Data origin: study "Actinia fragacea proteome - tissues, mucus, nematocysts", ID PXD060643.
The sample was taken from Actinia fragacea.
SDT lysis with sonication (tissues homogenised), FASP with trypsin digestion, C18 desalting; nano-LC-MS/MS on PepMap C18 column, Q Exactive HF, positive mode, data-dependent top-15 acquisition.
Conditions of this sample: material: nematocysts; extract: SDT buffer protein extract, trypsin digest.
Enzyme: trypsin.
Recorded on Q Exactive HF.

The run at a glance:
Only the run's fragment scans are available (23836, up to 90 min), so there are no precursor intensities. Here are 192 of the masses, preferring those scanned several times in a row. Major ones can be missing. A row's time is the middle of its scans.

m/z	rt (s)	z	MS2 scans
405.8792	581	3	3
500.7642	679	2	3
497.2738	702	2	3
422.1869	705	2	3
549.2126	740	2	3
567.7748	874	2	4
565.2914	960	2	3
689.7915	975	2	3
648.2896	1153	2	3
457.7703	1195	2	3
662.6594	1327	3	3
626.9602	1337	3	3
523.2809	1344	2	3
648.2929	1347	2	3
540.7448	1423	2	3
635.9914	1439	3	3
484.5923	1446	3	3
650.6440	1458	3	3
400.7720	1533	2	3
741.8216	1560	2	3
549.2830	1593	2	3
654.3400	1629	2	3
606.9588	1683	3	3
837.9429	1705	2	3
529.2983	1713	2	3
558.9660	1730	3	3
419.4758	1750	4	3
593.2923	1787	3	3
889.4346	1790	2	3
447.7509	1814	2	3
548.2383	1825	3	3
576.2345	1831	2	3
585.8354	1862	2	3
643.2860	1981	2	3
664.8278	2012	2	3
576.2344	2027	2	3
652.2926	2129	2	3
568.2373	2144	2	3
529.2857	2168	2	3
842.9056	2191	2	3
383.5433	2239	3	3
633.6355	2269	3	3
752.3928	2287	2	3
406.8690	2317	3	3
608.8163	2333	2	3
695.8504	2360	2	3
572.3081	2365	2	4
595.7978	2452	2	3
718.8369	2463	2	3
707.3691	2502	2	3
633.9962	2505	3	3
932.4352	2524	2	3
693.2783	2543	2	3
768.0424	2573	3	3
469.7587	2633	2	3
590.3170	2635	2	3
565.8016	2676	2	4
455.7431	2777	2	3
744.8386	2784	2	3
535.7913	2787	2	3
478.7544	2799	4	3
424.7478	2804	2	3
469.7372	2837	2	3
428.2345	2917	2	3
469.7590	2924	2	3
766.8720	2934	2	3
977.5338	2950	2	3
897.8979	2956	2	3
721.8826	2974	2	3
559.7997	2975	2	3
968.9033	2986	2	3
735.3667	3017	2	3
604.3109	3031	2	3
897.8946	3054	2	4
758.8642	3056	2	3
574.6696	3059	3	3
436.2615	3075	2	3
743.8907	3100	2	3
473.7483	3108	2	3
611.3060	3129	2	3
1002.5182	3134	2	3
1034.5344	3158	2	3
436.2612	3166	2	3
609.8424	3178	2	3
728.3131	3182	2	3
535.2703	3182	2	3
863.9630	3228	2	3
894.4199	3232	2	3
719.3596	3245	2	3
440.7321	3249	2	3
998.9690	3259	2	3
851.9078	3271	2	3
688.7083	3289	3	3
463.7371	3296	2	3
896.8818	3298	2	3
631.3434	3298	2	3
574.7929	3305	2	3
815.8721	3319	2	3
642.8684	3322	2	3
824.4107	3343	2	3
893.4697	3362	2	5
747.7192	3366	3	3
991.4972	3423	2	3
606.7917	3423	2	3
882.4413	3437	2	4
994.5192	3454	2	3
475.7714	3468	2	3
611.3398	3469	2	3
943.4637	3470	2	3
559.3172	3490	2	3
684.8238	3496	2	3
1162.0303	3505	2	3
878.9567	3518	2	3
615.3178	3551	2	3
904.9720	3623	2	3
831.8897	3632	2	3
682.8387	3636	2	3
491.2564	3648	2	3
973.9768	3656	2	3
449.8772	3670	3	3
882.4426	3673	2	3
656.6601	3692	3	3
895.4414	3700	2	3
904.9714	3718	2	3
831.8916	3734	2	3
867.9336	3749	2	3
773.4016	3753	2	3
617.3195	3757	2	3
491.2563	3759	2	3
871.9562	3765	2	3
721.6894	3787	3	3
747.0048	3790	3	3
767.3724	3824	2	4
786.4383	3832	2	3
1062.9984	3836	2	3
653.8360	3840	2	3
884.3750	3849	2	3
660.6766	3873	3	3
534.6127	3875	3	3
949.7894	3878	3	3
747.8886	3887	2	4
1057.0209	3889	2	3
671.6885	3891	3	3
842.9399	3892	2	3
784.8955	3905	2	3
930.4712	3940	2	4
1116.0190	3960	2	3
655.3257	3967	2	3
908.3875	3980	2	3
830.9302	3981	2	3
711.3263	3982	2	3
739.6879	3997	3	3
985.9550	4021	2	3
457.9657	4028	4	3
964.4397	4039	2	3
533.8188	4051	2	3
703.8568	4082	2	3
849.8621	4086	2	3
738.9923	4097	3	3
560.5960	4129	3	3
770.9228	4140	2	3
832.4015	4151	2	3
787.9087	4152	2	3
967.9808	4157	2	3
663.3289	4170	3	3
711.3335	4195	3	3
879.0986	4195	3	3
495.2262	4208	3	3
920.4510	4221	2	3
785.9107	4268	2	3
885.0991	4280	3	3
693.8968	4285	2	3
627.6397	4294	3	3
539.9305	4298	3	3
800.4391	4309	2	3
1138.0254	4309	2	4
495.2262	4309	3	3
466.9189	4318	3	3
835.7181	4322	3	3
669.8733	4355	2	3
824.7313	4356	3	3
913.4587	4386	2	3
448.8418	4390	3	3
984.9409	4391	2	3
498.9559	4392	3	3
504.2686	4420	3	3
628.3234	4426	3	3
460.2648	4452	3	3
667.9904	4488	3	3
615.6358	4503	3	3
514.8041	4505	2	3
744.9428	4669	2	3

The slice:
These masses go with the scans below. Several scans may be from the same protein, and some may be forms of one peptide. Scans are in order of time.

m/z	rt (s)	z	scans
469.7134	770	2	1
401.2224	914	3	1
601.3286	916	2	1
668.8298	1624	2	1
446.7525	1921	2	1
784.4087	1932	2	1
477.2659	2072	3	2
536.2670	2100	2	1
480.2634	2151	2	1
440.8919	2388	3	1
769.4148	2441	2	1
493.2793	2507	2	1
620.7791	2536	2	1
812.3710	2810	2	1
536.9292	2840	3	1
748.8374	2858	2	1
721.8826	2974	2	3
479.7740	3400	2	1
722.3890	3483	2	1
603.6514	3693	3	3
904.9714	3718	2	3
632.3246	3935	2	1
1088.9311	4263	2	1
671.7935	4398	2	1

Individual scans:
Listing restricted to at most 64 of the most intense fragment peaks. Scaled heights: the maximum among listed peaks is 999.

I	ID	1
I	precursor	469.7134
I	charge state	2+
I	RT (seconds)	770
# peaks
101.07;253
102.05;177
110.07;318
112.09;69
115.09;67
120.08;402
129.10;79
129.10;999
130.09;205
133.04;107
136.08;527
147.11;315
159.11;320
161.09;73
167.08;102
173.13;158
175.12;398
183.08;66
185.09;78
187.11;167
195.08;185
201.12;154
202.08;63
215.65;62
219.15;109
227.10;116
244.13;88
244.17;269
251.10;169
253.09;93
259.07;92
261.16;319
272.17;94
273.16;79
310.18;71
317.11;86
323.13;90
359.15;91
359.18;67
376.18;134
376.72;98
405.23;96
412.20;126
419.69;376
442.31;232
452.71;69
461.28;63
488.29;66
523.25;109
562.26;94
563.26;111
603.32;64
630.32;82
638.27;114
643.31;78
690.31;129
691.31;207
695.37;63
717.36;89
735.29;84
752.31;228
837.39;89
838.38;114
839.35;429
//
Proposed peptides:
1. VSNDFDNK | high, 99%
Interpreted peaks:
  120.08 immonium F
  129.10 y1-H2O
  130.09 y1-NH3
  147.11 y1
  159.11 a2
  187.11 b2
  244.13 y2-NH3
  261.16 y2
  273.16 a3
  317.11 SND internal
  359.15 y3-NH3
  376.18 y3
  523.25 y4
  638.27 y5
  735.29 y6-NH3
  752.31 y6
  839.35 y7

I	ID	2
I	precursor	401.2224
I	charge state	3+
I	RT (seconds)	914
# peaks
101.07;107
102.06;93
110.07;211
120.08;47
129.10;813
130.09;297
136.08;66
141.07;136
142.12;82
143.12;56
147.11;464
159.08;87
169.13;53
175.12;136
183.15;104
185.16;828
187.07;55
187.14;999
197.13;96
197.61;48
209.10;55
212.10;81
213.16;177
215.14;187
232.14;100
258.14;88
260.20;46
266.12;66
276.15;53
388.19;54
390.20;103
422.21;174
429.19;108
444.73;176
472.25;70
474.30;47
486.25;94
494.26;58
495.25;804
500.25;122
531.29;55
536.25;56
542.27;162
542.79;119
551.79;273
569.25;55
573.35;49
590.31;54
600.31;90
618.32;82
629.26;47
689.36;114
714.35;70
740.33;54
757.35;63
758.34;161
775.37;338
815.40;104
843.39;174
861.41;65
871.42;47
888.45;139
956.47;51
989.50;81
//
Proposed peptides:
1. VLTINRDNEK | high, 99%
Interpreted peaks:
  102.06 immonium E
  129.10 y1-H2O
  130.09 y1-NH3
  147.11 y1
  185.16 a2
  187.14 LT-CO internal
  197.13 LT-H2O internal
  213.16 b2
  215.14 LT internal
  258.14 y2-H2O
  276.15 y2
  388.19 y6++
  390.20 y3
  444.73 y7++
  486.25 y8-H2O++
  495.25 y8++
  542.79 y9-H2O++
  551.79 y9++
  757.35 y6-H2O
  758.34 y6-NH3
  775.37 y6
  871.42 y7-NH3
  888.45 y7
  989.50 y8

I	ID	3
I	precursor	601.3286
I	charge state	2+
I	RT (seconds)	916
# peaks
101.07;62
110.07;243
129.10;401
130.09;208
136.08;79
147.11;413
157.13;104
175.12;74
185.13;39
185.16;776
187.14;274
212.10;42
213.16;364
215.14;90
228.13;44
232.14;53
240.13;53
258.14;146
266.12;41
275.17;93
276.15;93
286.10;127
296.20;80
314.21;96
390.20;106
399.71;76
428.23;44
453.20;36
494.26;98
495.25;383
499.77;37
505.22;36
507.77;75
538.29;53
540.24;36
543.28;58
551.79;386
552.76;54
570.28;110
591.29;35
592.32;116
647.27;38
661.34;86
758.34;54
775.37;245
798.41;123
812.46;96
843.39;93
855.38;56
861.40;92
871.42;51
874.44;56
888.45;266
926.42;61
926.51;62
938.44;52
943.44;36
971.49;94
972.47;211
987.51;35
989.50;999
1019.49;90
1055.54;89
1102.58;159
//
The same neutral mass as scan 2, at another charge and at about the same time. Recurring here: scan 2's y1, y2, y3, y6, y7, y8, y8++ and y9++.
Proposed peptides:
1. VLTINRDNEK | high, 99%
Interpreted peaks:
  129.10 y1-H2O
  130.09 y1-NH3
  147.11 y1
  185.16 a2
  187.14 LT-CO internal
  213.16 b2
  215.14 LT internal
  228.13 IN internal
  258.14 y2-H2O
  276.15 y2
  296.20 b3-H2O
  314.21 b3
  390.20 y3
  495.25 y8++
  505.22 y4
  543.28 y9-NH3++
  551.79 y9++
  592.32 p-H2O++
  758.34 y6-NH3
  775.37 y6
  812.46 b7
  871.42 y7-NH3
  888.45 y7
  926.51 b8
  971.49 y8-H2O
  972.47 y8-NH3
  989.50 y8
  1055.54 b9
  1102.58 y9

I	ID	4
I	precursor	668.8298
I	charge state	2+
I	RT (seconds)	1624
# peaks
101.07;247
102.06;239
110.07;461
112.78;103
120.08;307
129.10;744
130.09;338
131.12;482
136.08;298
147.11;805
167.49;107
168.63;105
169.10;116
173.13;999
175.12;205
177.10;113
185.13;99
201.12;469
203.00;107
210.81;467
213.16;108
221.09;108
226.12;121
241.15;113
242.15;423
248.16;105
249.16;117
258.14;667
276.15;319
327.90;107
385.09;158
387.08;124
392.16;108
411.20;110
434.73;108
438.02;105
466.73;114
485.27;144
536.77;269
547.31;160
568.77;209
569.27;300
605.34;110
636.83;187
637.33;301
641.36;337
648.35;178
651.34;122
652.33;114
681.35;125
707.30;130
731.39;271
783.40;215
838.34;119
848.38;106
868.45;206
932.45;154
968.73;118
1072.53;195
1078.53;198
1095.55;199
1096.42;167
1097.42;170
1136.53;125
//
Proposed peptides:
1. SIGFHM[+15.9949]TGTLEK | high, 99%
Interpreted peaks:
  102.06 immonium E
  110.07 immonium H
  120.08 immonium F
  129.10 y1-H2O
  130.09 y1-NH3
  147.11 y1
  173.13 a2
  201.12 b2
  258.14 b3
  276.15 y2
  434.73 y8-CH4SO++
  466.73 y8++
  536.77 y10-CH4SO++
  547.31 y5
  568.77 y10++
  636.83 p-CH4SO++
  648.35 y6
  731.39 y7-CH4SO
  868.45 y8-CH4SO
  932.45 y8
  1136.53 y10

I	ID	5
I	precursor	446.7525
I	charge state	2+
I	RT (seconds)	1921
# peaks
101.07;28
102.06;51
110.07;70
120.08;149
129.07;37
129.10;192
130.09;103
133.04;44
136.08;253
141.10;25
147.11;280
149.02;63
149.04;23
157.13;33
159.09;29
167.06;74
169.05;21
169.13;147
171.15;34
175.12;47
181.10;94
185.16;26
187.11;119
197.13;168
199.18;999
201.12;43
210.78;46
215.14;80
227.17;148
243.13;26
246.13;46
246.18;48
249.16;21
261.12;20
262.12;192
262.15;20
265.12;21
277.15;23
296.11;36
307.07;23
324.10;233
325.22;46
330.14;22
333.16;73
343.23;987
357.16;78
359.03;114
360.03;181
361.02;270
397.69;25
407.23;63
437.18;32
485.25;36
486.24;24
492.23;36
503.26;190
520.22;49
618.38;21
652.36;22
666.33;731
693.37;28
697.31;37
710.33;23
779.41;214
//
Proposed peptides:
1. LIYC[+57.0215]PVK | high, 99%
Interpreted peaks:
  129.10 y1-H2O
  130.09 y1-NH3
  133.04 immonium C(cam)
  136.08 immonium Y
  147.11 y1
  169.13 PV-CO internal
  197.13 PV internal
  199.18 a2
  227.17 b2
  246.18 y2
  249.16 IY-CO internal
  277.15 IY internal
  296.11 YC[+57.0215]-CO internal
  324.10 YC[+57.0215] internal
  325.22 y3-H2O
  343.23 y3
  357.16 C[+57.0215]PV internal
  437.18 IYC[+57.0215] internal
  485.25 y4-H2O
  486.24 y4-NH3
  503.26 y4
  520.22 YC[+57.0215]PV internal
  666.33 y5
  779.41 y6

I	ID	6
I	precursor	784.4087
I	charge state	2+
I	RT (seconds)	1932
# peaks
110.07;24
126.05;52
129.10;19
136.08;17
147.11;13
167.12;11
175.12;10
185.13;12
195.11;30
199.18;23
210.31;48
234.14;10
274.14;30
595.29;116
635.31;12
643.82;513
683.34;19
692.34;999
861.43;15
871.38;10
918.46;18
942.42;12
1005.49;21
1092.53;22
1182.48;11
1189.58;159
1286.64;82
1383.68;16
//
Proposed peptides:
1. LAPPPSSGGSASPLSSR | high, 99%
Interpreted peaks:
  167.12 b2-H2O
  175.12 y1
  185.13 b2
  195.11 PP internal
  595.29 y13++
  643.82 y14++
  683.34 y15-H2O++
  692.34 y15++
  861.43 y9
  918.46 y10
  1005.49 y11
  1092.53 y12
  1189.58 y13
  1286.64 y14
  1383.68 y15

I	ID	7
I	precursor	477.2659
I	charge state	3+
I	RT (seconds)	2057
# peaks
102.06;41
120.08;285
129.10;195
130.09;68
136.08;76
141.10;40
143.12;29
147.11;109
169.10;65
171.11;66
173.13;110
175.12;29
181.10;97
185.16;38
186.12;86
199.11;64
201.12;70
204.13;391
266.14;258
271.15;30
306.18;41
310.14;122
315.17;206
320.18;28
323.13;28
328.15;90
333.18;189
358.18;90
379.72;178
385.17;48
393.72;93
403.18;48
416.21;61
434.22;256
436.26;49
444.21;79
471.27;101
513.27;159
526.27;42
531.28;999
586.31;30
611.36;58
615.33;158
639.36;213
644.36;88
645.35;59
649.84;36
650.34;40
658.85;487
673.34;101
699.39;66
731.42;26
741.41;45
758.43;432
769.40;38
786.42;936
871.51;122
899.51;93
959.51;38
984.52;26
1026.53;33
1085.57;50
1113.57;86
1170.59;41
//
Proposed peptides:
1. LSNRPAFLPTEGK | high, 99%
Interpreted peaks:
  102.06 immonium E
  120.08 immonium F
  129.10 y1-H2O
  130.09 y1-NH3
  141.10 PA-CO internal
  147.11 y1
  169.10 PA internal
  171.11 PT-CO internal
  173.13 a2
  181.10 PT-H2O internal
  186.12 y2-H2O
  199.11 PT internal
  201.12 b2
  204.13 y2
  266.14 y5++
  271.15 NR internal
  310.14 PTE-H2O internal
  315.17 b3
  320.18 b6++
  328.15 PTE internal
  333.18 y3
  358.18 SNR internal
  385.17 PTEG internal
  393.72 b7++
  416.21 y4-H2O
  434.22 y4
  471.27 b4
  513.27 y5-H2O
  531.28 y5
  611.36 a6
  615.33 y11++
  639.36 b6
  644.36 y6
  649.84 y12-H2O++
  650.34 y12-NH3++
  658.85 y12++
  758.43 a7
  769.40 b7-NH3
  786.42 b7
  871.51 a8
  899.51 b8
  959.51 y9

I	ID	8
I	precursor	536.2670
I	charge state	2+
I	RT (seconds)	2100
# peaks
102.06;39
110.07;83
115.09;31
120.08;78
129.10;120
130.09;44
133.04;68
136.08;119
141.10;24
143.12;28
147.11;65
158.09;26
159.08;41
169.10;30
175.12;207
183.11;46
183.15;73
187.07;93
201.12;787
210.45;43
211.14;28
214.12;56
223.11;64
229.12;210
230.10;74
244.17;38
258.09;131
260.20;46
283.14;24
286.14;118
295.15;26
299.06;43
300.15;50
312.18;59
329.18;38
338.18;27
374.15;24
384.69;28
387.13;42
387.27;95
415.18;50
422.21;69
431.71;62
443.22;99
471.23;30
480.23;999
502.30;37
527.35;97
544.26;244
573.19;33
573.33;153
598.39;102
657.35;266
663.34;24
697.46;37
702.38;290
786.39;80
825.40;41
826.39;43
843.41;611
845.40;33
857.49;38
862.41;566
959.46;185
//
Proposed peptides:
1. DLGELTMHR | high, 99%
Interpreted peaks:
  102.06 immonium E
  110.07 immonium H
  158.09 y1-NH3
  159.08 GE-CO internal
  175.12 y1
  187.07 GE internal
  201.12 a2
  229.12 b2
  286.14 b3
  295.15 y2-NH3
  300.15 LGE internal
  312.18 y2
  329.18 y5++
  384.69 y6-H2O++
  415.18 b4
  422.21 y7++
  443.22 y3
  544.26 y4
  657.35 y5
  786.39 y6
  825.40 y7-H2O
  843.41 y7
Looks chimeric with: VNC[+57.0215]VAPGIIK, 2+, precursor 535.81. Ions: y1 147.11, b2 214.12, y2 260.20, b3 374.15, y5 527.35, y6 598.39, y7 697.46, y8 857.49

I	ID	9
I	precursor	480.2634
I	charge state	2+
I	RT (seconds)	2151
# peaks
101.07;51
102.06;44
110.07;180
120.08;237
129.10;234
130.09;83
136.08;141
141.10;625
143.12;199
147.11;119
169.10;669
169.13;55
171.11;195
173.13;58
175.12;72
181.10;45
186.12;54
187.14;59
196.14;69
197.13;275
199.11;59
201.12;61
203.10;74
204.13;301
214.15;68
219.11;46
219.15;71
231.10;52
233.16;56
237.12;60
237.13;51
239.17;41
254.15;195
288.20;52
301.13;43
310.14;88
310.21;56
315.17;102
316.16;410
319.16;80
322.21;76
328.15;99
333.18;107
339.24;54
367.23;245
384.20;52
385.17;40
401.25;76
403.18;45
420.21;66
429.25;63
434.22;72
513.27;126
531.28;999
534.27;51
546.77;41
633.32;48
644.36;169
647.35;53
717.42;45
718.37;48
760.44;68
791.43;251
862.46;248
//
Against scan 7, this peptide measures about 470.26 Da lighter. Recurring here: that scan's y1, y2, y3, y4, y5 and y6. Shifted by that mass: that scan's b6 to 169.10 (b2 here), b7 to 316.16 (b3 here), b8 to 429.25 (b4 here).
Proposed peptides:
1. PAFLPTEGK | high, 99%
Interpreted peaks:
  102.06 immonium E
  120.08 immonium F
  129.10 y1-H2O
  130.09 y1-NH3
  141.10 a2
  147.11 y1
  169.10 b2
  171.11 PT-CO internal
  181.10 PT-H2O internal
  186.12 y2-H2O
  199.11 PT internal
  203.10 TE-CO internal
  204.13 y2
  219.11 AF internal
  231.10 TE internal
  310.14 PTE-H2O internal
  315.17 y3-H2O
  316.16 b3
  328.15 PTE internal
  333.18 y3
  385.17 PTEG internal
  401.25 a4
  429.25 b4
  434.22 y4
  513.27 y5-H2O
  531.28 y5
  644.36 y6
  791.43 y7
  862.46 y8

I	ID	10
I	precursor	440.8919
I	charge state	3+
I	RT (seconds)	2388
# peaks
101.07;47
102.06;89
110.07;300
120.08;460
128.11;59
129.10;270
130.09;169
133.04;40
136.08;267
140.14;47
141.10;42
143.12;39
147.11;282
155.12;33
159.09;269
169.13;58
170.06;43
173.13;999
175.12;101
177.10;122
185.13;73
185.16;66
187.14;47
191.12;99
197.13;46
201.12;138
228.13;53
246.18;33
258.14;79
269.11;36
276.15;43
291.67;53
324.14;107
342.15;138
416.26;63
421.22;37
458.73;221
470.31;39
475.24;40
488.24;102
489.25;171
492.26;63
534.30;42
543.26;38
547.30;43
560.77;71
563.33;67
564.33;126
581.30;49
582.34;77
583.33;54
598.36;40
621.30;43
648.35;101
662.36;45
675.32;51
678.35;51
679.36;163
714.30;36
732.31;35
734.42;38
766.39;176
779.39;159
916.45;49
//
Against scan 4, this peptide measures about 15.99 Da lighter. Recurring here: that scan's b2, b3, y1, y2, y5 and y6. Moved by the same mass, divided by the ion's charge: scan 4's y8 to 916.45, y8++ to 458.73, y10++ to 560.77.
Proposed peptides:
1. SIGFHMTGTLEK | high, 99%
Interpreted peaks:
  102.06 immonium E
  110.07 immonium H
  120.08 immonium F
  129.10 y1-H2O
  130.09 y1-NH3
  147.11 y1
  173.13 a2
  201.12 b2
  258.14 b3
  269.11 HM internal
  276.15 y2
  342.15 GFH internal
  458.73 y8++
  547.30 y5
  560.77 y10++
  648.35 y6
  779.39 y7
  916.45 y8

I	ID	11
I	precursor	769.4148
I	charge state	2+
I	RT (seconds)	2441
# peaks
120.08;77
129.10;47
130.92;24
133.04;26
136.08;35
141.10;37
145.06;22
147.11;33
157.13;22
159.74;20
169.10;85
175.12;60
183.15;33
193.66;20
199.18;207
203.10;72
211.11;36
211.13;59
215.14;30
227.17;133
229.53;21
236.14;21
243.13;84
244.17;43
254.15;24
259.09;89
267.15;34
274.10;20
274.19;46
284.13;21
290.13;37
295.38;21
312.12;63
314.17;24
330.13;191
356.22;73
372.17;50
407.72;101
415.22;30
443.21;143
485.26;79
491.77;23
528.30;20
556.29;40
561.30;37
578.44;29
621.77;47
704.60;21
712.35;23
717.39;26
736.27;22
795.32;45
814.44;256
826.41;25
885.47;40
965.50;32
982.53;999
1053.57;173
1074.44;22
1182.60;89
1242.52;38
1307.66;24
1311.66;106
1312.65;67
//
Proposed peptides:
1. LLEENIEHQTIAK | low, 55%
Interpreted peaks:
  129.10 y1-H2O
  147.11 y1
  199.18 a2
  227.17 b2
  356.22 b3
  485.26 b4
  1053.57 y9
  1182.60 y10
  1311.66 y11

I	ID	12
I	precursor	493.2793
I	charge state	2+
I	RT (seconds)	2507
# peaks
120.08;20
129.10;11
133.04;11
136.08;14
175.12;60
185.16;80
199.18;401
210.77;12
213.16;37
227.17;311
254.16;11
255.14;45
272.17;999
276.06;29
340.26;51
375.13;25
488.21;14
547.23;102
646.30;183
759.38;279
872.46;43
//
Proposed peptides:
1. LLIVC[+57.0215]DPR | high, 99%
Interpreted peaks:
  133.04 immonium C(cam)
  175.12 y1
  185.16 IV-CO internal
  199.18 a2
  213.16 IV internal
  227.17 b2
  254.16 y2-H2O
  255.14 y2-NH3
  272.17 y2
  276.06 C[+57.0215]D internal
  340.26 b3
  375.13 VC[+57.0215]D internal
  488.21 IVC[+57.0215]D internal
  547.23 y4
  646.30 y5
  759.38 y6
  872.46 y7

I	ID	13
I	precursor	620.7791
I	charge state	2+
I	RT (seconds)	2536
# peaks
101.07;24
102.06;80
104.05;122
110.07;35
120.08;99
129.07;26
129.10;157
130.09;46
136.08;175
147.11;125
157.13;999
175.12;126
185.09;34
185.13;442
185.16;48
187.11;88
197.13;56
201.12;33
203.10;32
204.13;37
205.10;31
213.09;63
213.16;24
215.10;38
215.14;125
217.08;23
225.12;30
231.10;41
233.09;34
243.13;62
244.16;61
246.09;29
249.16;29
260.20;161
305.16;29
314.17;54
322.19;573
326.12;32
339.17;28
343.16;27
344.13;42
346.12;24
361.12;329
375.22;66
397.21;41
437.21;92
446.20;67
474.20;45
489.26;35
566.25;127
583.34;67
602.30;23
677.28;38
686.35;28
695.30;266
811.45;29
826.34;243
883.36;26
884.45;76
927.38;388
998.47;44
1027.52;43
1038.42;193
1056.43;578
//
Proposed peptides:
1. AIETMEEDFR | high, 99%
Interpreted peaks:
  102.06 immonium E
  104.05 immonium M
  120.08 immonium F
  157.13 a2
  175.12 y1
  185.13 b2
  203.10 ET-CO internal
  205.10 TM-CO internal
  213.09 ET-H2O internal
  215.14 IE-CO internal
  225.12 IE-H2O internal
  231.10 ET internal
  233.09 TM internal
  243.13 IE internal
  305.16 y2-NH3
  314.17 b3
  322.19 y2
  397.21 b4-H2O
  437.21 y3
  566.25 y4
  677.28 y5-H2O
  695.30 y5
  826.34 y6
  927.38 y7
  1038.42 y8-H2O
  1056.43 y8

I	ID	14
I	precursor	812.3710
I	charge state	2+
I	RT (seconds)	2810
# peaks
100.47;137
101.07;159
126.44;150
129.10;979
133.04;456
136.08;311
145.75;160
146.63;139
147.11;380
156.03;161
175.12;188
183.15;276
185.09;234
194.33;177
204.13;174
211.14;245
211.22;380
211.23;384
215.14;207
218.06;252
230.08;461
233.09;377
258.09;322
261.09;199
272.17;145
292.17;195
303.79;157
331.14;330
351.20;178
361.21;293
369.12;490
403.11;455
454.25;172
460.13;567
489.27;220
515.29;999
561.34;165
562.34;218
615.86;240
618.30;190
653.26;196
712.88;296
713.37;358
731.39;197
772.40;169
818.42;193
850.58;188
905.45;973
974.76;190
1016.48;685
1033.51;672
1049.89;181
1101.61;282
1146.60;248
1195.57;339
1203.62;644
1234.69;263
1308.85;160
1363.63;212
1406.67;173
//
Proposed peptides:
1. EMC[+57.0215]GIQSSLEQDVK | high, 99%
Interpreted peaks:
  101.07 immonium Q
  129.10 y1-H2O
  133.04 immonium C(cam)
  147.11 y1
  233.09 a2
  261.09 b2
  331.14 C[+57.0215]GI internal
  361.21 y3
  403.11 b3-H2O
  460.13 b4-H2O
  489.27 y4
  713.37 y6-H2O
  731.39 y6
  818.42 y7
  905.45 y8
  1016.48 y9-NH3
  1033.51 y9
  1146.60 y10
  1203.62 y11

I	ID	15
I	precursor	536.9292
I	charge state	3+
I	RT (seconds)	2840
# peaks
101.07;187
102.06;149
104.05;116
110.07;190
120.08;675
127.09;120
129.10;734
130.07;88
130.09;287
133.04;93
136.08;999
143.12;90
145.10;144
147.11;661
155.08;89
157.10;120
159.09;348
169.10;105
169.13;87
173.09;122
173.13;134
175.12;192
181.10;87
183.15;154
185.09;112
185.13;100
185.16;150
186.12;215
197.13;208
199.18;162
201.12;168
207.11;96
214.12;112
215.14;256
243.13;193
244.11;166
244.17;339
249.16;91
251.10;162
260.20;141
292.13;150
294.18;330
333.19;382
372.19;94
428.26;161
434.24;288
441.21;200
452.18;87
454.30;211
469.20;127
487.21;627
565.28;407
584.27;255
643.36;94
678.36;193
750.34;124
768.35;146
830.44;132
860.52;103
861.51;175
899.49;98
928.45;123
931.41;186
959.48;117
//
Proposed peptides:
1. KENDPPSYIMTWK | high, 99%
Interpreted peaks:
  102.06 immonium E
  104.05 immonium M
  129.10 y1-H2O
  130.09 y1-NH3
  136.08 immonium Y
  147.11 y1
  157.10 PS-CO internal
  159.09 immonium W
  185.09 PS internal
  244.11 b4++
  251.10 SY internal
  333.19 y2
  372.19 b3
  434.24 y3
  469.20 b4-H2O
  487.21 b4
  565.28 y4
  584.27 b5
  678.36 y5
  750.34 b7-H2O
  768.35 b7
  928.45 y7
  931.41 b8

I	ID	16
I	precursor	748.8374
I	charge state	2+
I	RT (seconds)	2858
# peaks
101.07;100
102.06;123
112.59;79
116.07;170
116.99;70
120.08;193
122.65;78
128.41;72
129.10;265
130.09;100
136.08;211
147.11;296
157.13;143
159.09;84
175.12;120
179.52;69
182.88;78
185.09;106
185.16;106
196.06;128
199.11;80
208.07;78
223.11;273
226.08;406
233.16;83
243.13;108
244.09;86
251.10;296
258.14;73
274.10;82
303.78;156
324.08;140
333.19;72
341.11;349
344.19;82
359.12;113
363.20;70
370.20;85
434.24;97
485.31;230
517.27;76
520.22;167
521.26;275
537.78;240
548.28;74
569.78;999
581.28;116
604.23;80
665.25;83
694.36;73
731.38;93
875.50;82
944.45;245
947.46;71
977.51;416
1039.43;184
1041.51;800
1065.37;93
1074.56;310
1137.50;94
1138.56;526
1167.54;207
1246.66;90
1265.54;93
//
Relative to scan 15, this peptide measures about 112.11 Da lighter. Shared peaks include scan 15's y1, y2 and y3.
Proposed peptides:
1. ENDPPSYIM[+15.9949]TWK | high, 99%
Interpreted peaks:
  102.06 a1
  129.10 y1-H2O
  130.09 y1-NH3
  136.08 immonium Y
  147.11 y1
  159.09 immonium W
  185.09 PS internal
  223.11 SY-CO internal
  226.08 b2-H2O
  244.09 b2
  251.10 SY internal
  333.19 y2
  341.11 b3-H2O
  359.12 b3
  434.24 y3
  521.26 y8++
  537.78 y9-CH4SO++
  569.78 y9++
  581.28 y4
  694.36 y5
  944.45 y7
  977.51 y8-CH4SO
  1041.51 y8
  1074.56 y9-CH4SO
  1138.56 y9

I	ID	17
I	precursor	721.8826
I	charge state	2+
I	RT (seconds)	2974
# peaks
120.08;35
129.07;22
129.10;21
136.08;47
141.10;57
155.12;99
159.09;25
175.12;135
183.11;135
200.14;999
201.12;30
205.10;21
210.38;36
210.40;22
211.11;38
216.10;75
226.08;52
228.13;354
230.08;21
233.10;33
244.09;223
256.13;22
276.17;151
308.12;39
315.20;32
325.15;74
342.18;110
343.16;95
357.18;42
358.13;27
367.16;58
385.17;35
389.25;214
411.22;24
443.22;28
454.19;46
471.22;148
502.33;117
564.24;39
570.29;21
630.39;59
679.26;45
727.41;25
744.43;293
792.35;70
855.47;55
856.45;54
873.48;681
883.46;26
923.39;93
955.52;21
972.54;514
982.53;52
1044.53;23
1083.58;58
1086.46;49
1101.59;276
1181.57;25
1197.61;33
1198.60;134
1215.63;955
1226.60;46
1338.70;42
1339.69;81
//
Proposed peptides:
1. NINEVENQILTR | high, 99%
Interpreted peaks:
  175.12 y1
  200.14 a2
  211.11 b2-NH3
  216.10 NE-CO internal
  226.08 NE-H2O internal
  228.13 b2
  244.09 NE internal
  276.17 y2
  325.15 b3-NH3
  342.18 b3
  343.16 NEV internal
  357.18 INE internal
  389.25 y3
  443.22 a4
  454.19 b4-NH3
  471.22 b4
  502.33 y4
  570.29 b5
  630.39 y5
  727.41 y6-NH3
  744.43 y6
  855.47 y7-H2O
  856.45 y7-NH3
  873.48 y7
  955.52 y8-NH3
  972.54 y8
  1083.58 y9-H2O
  1101.59 y9
  1197.61 y10-H2O
  1198.60 y10-NH3
  1215.63 y10
Looks chimeric with: GANDYMLDEMER, 2+, precursor 722.30. Ions: b2 129.07, b4 358.13, y4 564.24, y5 679.26, y6 792.35, y7 923.39, y8 1086.46

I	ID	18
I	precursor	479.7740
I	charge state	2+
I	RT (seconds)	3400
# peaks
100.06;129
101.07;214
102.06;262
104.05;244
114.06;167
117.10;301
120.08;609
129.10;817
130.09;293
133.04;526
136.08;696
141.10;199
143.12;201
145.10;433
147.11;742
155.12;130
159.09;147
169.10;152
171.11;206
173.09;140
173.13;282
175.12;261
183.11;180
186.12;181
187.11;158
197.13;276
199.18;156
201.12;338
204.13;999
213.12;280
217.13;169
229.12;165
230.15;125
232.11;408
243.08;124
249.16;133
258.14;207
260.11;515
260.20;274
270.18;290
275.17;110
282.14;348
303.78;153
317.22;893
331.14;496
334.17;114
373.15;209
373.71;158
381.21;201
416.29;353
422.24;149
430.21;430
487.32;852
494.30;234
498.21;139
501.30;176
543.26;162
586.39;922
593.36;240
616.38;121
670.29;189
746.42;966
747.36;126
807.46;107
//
Proposed peptides:
1. [+42.0106]-AVC[+57.0215]VAVIGK | high, 99%
Interpreted peaks:
  114.06 b1
  129.10 y1-H2O
  130.09 y1-NH3
  133.04 immonium C(cam)
  147.11 y1
  186.12 y2-H2O
  187.11 y2-NH3
  204.13 y2
  213.12 b2
  270.18 VAV internal
  317.22 y3
  331.14 C[+57.0215]VA internal
  373.15 b3
  373.71 y7++
  416.29 y4
  430.21 VC[+57.0215]VA internal
  487.32 y5
  543.26 b5
  586.39 y6
  746.42 y7
Looks chimeric with: KTVTAMDVVYALK, 3+, precursor 480.27. Ions: b2 230.15, y2 260.20, y4 494.30, b5 501.30, y5 593.36, y7 807.46

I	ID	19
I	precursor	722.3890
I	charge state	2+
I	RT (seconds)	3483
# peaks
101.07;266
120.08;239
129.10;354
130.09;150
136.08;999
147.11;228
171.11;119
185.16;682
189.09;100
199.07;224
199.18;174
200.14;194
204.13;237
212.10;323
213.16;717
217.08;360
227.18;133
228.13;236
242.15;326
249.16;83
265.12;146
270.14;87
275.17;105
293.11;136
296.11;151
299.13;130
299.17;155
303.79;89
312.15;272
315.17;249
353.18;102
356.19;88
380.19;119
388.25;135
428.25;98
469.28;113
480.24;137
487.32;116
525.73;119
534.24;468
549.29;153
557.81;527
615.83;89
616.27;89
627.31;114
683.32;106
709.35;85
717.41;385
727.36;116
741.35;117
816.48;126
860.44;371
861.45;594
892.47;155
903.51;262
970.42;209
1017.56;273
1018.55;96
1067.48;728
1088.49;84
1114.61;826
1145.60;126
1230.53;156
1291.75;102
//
Proposed peptides:
1. DTLPNSVTEVLQK | high, 99%
Interpreted peaks:
  101.07 immonium Q
  129.10 y1-H2O
  130.09 y1-NH3
  147.11 y1
  189.09 a2
  199.07 b2-H2O
  217.08 b2
  275.17 y2
  299.13 PNS internal
  312.15 b3-H2O
  388.25 y3
  487.32 y4
  549.29 y10-NH3++
  557.81 y10++
  709.35 b7-H2O
  717.41 y6
  727.36 b7
  816.48 y7
  903.51 y8
  1017.56 y9
  1114.61 y10
Looks chimeric with: VLYPNDNFFEGK, 2+, precursor 721.85. Ions: y2 204.13, b2 213.16, y4 480.24, y5 627.31, y6 741.35, y8 970.42, y9 1067.48

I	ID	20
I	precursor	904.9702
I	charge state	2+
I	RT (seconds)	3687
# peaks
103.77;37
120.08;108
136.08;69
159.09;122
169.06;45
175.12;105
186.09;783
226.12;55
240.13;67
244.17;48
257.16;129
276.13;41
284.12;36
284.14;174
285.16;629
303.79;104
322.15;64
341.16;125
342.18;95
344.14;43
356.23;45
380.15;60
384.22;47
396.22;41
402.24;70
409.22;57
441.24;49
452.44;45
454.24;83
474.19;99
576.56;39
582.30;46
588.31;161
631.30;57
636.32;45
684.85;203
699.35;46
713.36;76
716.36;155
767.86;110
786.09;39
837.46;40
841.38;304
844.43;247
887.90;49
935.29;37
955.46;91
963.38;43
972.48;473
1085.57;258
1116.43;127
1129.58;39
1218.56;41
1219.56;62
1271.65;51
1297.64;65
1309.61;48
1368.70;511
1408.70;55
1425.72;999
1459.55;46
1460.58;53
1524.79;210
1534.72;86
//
Proposed peptides:
1. ANVVGPWIQQQGENLR | high, 99%
Interpreted peaks:
  159.09 immonium W
  169.06 b2-NH3
  175.12 y1
  186.09 b2
  257.16 a3
  284.14 PW internal
  285.16 b3
  341.16 GPW internal
  356.23 a4
  384.22 b4
  402.24 y3
  441.24 b5
  454.24 GPWI internal
  588.31 y5
  636.32 y10++
  684.85 y11++
  699.35 y6-NH3
  713.36 y12++
  716.36 y6
  837.46 b8
  844.43 y7
  955.46 y8-NH3
  972.48 y8
  1085.57 y9
  1271.65 y10
  1368.70 y11
  1408.70 y12-NH3
  1425.72 y12
  1524.79 y13

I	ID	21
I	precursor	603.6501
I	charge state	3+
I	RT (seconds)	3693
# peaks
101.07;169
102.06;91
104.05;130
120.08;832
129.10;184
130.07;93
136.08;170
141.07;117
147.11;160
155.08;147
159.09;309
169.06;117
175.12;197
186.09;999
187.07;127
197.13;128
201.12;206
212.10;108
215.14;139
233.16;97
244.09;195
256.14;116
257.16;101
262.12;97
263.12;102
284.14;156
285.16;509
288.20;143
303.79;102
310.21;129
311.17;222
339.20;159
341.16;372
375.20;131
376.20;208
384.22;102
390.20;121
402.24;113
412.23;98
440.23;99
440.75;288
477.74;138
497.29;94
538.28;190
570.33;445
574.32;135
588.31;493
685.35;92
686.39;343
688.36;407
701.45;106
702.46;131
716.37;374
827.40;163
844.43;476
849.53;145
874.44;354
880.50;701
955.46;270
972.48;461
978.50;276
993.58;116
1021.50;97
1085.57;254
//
Same neutral mass as scan 20, at another charge and at about the same time. The peaks in common include scan 20's b4, y1, y3, y5, y6, y7, y8 and y9.
Proposed peptides:
1. ANVVGPWIQQQGENLR | high, 99%
Interpreted peaks:
  101.07 immonium Q
  102.06 immonium E
  159.09 immonium W
  169.06 b2-NH3
  175.12 y1
  186.09 b2
  257.16 a3
  285.16 b3
  288.20 y2
  341.16 GPW internal
  384.22 b4
  402.24 y3
  440.23 VGPW internal
  477.74 y8-H2O++
  588.31 y5
  716.37 y6
  827.40 y7-NH3
  844.43 y7
  955.46 y8-NH3
  972.48 y8
  1085.57 y9

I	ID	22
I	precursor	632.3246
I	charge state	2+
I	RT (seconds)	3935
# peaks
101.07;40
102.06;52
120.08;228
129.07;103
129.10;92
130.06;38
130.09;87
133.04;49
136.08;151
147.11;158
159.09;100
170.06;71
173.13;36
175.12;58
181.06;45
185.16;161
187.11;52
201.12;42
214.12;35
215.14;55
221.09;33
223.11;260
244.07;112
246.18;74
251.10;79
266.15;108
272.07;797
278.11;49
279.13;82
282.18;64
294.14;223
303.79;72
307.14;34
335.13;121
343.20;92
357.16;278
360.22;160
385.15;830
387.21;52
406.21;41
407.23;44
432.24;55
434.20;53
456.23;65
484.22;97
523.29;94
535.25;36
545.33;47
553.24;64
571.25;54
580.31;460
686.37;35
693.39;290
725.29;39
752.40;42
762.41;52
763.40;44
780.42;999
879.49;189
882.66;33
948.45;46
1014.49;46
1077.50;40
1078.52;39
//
Proposed peptides:
1. [-17.0265]-QC[+57.0215]LVSLGYNVK | high, 99%
Interpreted peaks:
  101.07 immonium Q
  129.10 y1-H2O
  130.09 y1-NH3
  133.04 immonium C(cam)
  136.08 immonium Y
  147.11 y1
  173.13 SL-CO internal
  187.11 VS internal
  201.12 SL internal
  214.12 NV internal
  221.09 GY internal
  244.07 a2
  246.18 y2
  272.07 b2
  278.11 YN internal
  335.13 GYN internal
  343.20 y3-NH3
  357.16 a3
  360.22 y3
  385.15 b3
  434.20 GYNV internal
  456.23 a4
  484.22 b4
  523.29 y4
  553.24 b5-H2O
  571.25 b5
  580.31 y5
  693.39 y6
  762.41 y7-H2O
  780.42 y7
  879.49 y8

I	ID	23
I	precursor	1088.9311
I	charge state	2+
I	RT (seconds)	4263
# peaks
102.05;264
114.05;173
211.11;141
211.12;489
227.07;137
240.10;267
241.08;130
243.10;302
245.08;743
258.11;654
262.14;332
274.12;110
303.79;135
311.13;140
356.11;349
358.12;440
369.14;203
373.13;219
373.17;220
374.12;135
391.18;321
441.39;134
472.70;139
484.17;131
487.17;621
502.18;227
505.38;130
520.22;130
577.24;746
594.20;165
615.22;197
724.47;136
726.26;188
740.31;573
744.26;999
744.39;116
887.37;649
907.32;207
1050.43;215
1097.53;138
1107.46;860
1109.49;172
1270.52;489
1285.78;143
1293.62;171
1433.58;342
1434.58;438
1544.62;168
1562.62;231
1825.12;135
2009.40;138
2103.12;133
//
Proposed peptides:
1. [+42.0106]-AEDEQEYYGYFYGEEDK | high, 99%
Interpreted peaks:
  102.05 immonium E
  114.05 b1
  227.07 ED-H2O internal
  240.10 EQ-H2O internal
  243.10 b2
  245.08 ED internal
  258.11 EQ internal
  262.14 y2
  356.11 EDE-H2O internal
  358.12 b3
  373.13 DEQ internal
  373.17 y3-H2O
  374.12 EDE internal
  391.18 y3
  487.17 b4
  502.18 EDEQ internal
  520.22 y4
  577.24 y5
  615.22 b5
  726.26 b6-H2O
  740.31 y6
  744.26 b6
  887.37 y7
  907.32 b7
  1050.43 y8
  1107.46 y9
  1270.52 y10
  1433.58 y11
  1434.58 y11 isotope
  1544.62 y12-H2O
  1562.62 y12

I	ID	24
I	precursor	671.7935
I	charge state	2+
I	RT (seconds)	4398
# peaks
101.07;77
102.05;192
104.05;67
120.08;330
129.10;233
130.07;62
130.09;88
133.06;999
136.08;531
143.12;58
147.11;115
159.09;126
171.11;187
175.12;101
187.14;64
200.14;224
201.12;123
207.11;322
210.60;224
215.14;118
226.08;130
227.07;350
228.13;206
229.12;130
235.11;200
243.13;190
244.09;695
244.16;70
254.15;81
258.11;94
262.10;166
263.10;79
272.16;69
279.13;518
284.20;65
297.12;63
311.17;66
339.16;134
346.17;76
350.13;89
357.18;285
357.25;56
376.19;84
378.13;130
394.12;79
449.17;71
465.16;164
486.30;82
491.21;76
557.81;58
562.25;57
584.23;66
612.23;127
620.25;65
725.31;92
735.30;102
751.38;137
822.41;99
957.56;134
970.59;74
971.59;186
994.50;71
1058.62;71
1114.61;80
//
Proposed peptides:
1. AYDDFLENIEN | high, 99%
Interpreted peaks:
  102.05 immonium E
  120.08 immonium F
  133.06 y1
  136.08 immonium Y
  207.11 a2
  235.11 b2
  244.09 y2-H2O
  262.10 y2
  350.13 b3
  357.18 y3-H2O
  376.19 DFL internal
  378.13 DDF internal
  394.12 YDD internal
  465.16 b4
  491.21 DDFL internal
  584.23 a5
  612.23 b5
  725.31 b6

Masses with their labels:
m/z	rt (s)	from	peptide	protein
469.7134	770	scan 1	VSNDFDNK	non-specific serine/threonine protein kinase (A0A6P8HBT0)
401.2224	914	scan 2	VLTINRDNEK	Alpha-actinin-1-like (A0A6P8HXB0)
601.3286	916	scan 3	VLTINRDNEK	Alpha-actinin-1-like (A0A6P8HXB0)
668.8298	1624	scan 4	SIGFHM[+15.9949]TGTLEK	Alpha-actinin-1-like (A0A6P8HXB0)
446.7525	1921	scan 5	LIYC[+57.0215]PVK	FK506-binding protein 5-like (A0A6P8HFQ2)
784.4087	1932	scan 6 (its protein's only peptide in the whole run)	LAPPPSSGGSASPLSSR	NECAP-like protein CG9132 (A0A6P8HA62) (rests on one peptide)
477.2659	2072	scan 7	LSNRPAFLPTEGK	Alpha-actinin-1-like (A0A6P8HXB0)
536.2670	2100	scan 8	DLGELTMHR	Alpha-actinin-1-like (A0A6P8HXB0)
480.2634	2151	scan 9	PAFLPTEGK	Alpha-actinin-1-like (A0A6P8HXB0)
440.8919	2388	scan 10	SIGFHMTGTLEK	Alpha-actinin-1-like (A0A6P8HXB0)
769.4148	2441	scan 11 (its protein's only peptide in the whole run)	LLEENIEHQTIAK (uncertain)	Armadillo repeat-containing protein 6-like isoform X1 (A0A6P8IIG2), if the peptide is right (rests on one peptide)
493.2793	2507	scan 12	LLIVC[+57.0215]DPR	Small ribosomal subunit protein uS2 (A0A6P8HMW0)
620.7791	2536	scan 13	AIETMEEDFR	Alpha-actinin-1-like (A0A6P8HXB0)
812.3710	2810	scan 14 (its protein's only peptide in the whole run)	EMC[+57.0215]GIQSSLEQDVK	MTOR-associated protein MEAK7 (A0A6P8I5F2) (rests on one peptide)
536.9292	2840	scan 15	KENDPPSYIMTWK	FK506-binding protein 5-like (A0A6P8HFQ2)
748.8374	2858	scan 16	ENDPPSYIM[+15.9949]TWK	FK506-binding protein 5-like (A0A6P8HFQ2)
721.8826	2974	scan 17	NINEVENQILTR	Alpha-actinin-1-like (A0A6P8HXB0)
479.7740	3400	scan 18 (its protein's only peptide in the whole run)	[+42.0106]-AVC[+57.0215]VAVIGK	Trafficking protein particle complex subunit 2-like protein (A0A6P8I2G1) (rests on one peptide)
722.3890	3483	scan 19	DTLPNSVTEVLQK	non-specific serine/threonine protein kinase (A0A6P8HBT0)
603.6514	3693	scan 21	ANVVGPWIQQQGENLR	Alpha-actinin-1-like (A0A6P8HXB0)
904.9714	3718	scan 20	ANVVGPWIQQQGENLR	Alpha-actinin-1-like (A0A6P8HXB0)
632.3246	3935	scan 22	[-17.0265]-QC[+57.0215]LVSLGYNVK	Alpha-actinin-1-like (A0A6P8HXB0)
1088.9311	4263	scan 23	[+42.0106]-AEDEQEYYGYFYGEEDK	Alpha-actinin-1-like (A0A6P8HXB0)
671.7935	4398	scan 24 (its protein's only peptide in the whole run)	AYDDFLENIEN	Glycine cleavage system H protein (A0A6P8IEL1) (rests on one peptide)

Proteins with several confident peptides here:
- Scans 1 and 19: 2 peptides of non-specific serine/threonine protein kinase (LOC116290229, A0A6P8HBT0, Actinia tenebrosa). These scans cover residues 512-524 and 606-613 of its 986 residues.
- Scans 2, 3, 4, 7, 8, 9, 10, 13, 17, 20, 21, 22 and 23: 10 peptides of Alpha-actinin-1-like (LOC116297027, A0A6P8HXB0, Actinia tenebrosa). These scans cover residues 2-18, 47-56, 260-269, 342-354, 480-488, 627-654, 715-726 and 761-771 of its 880 residues.
- Scans 5, 15 and 16: 3 peptides of FK506-binding protein 5-like (LOC116290839, A0A6P8HFQ2, Actinia tenebrosa). These scans cover residues 521-527 and 539-551 of its 643 residues.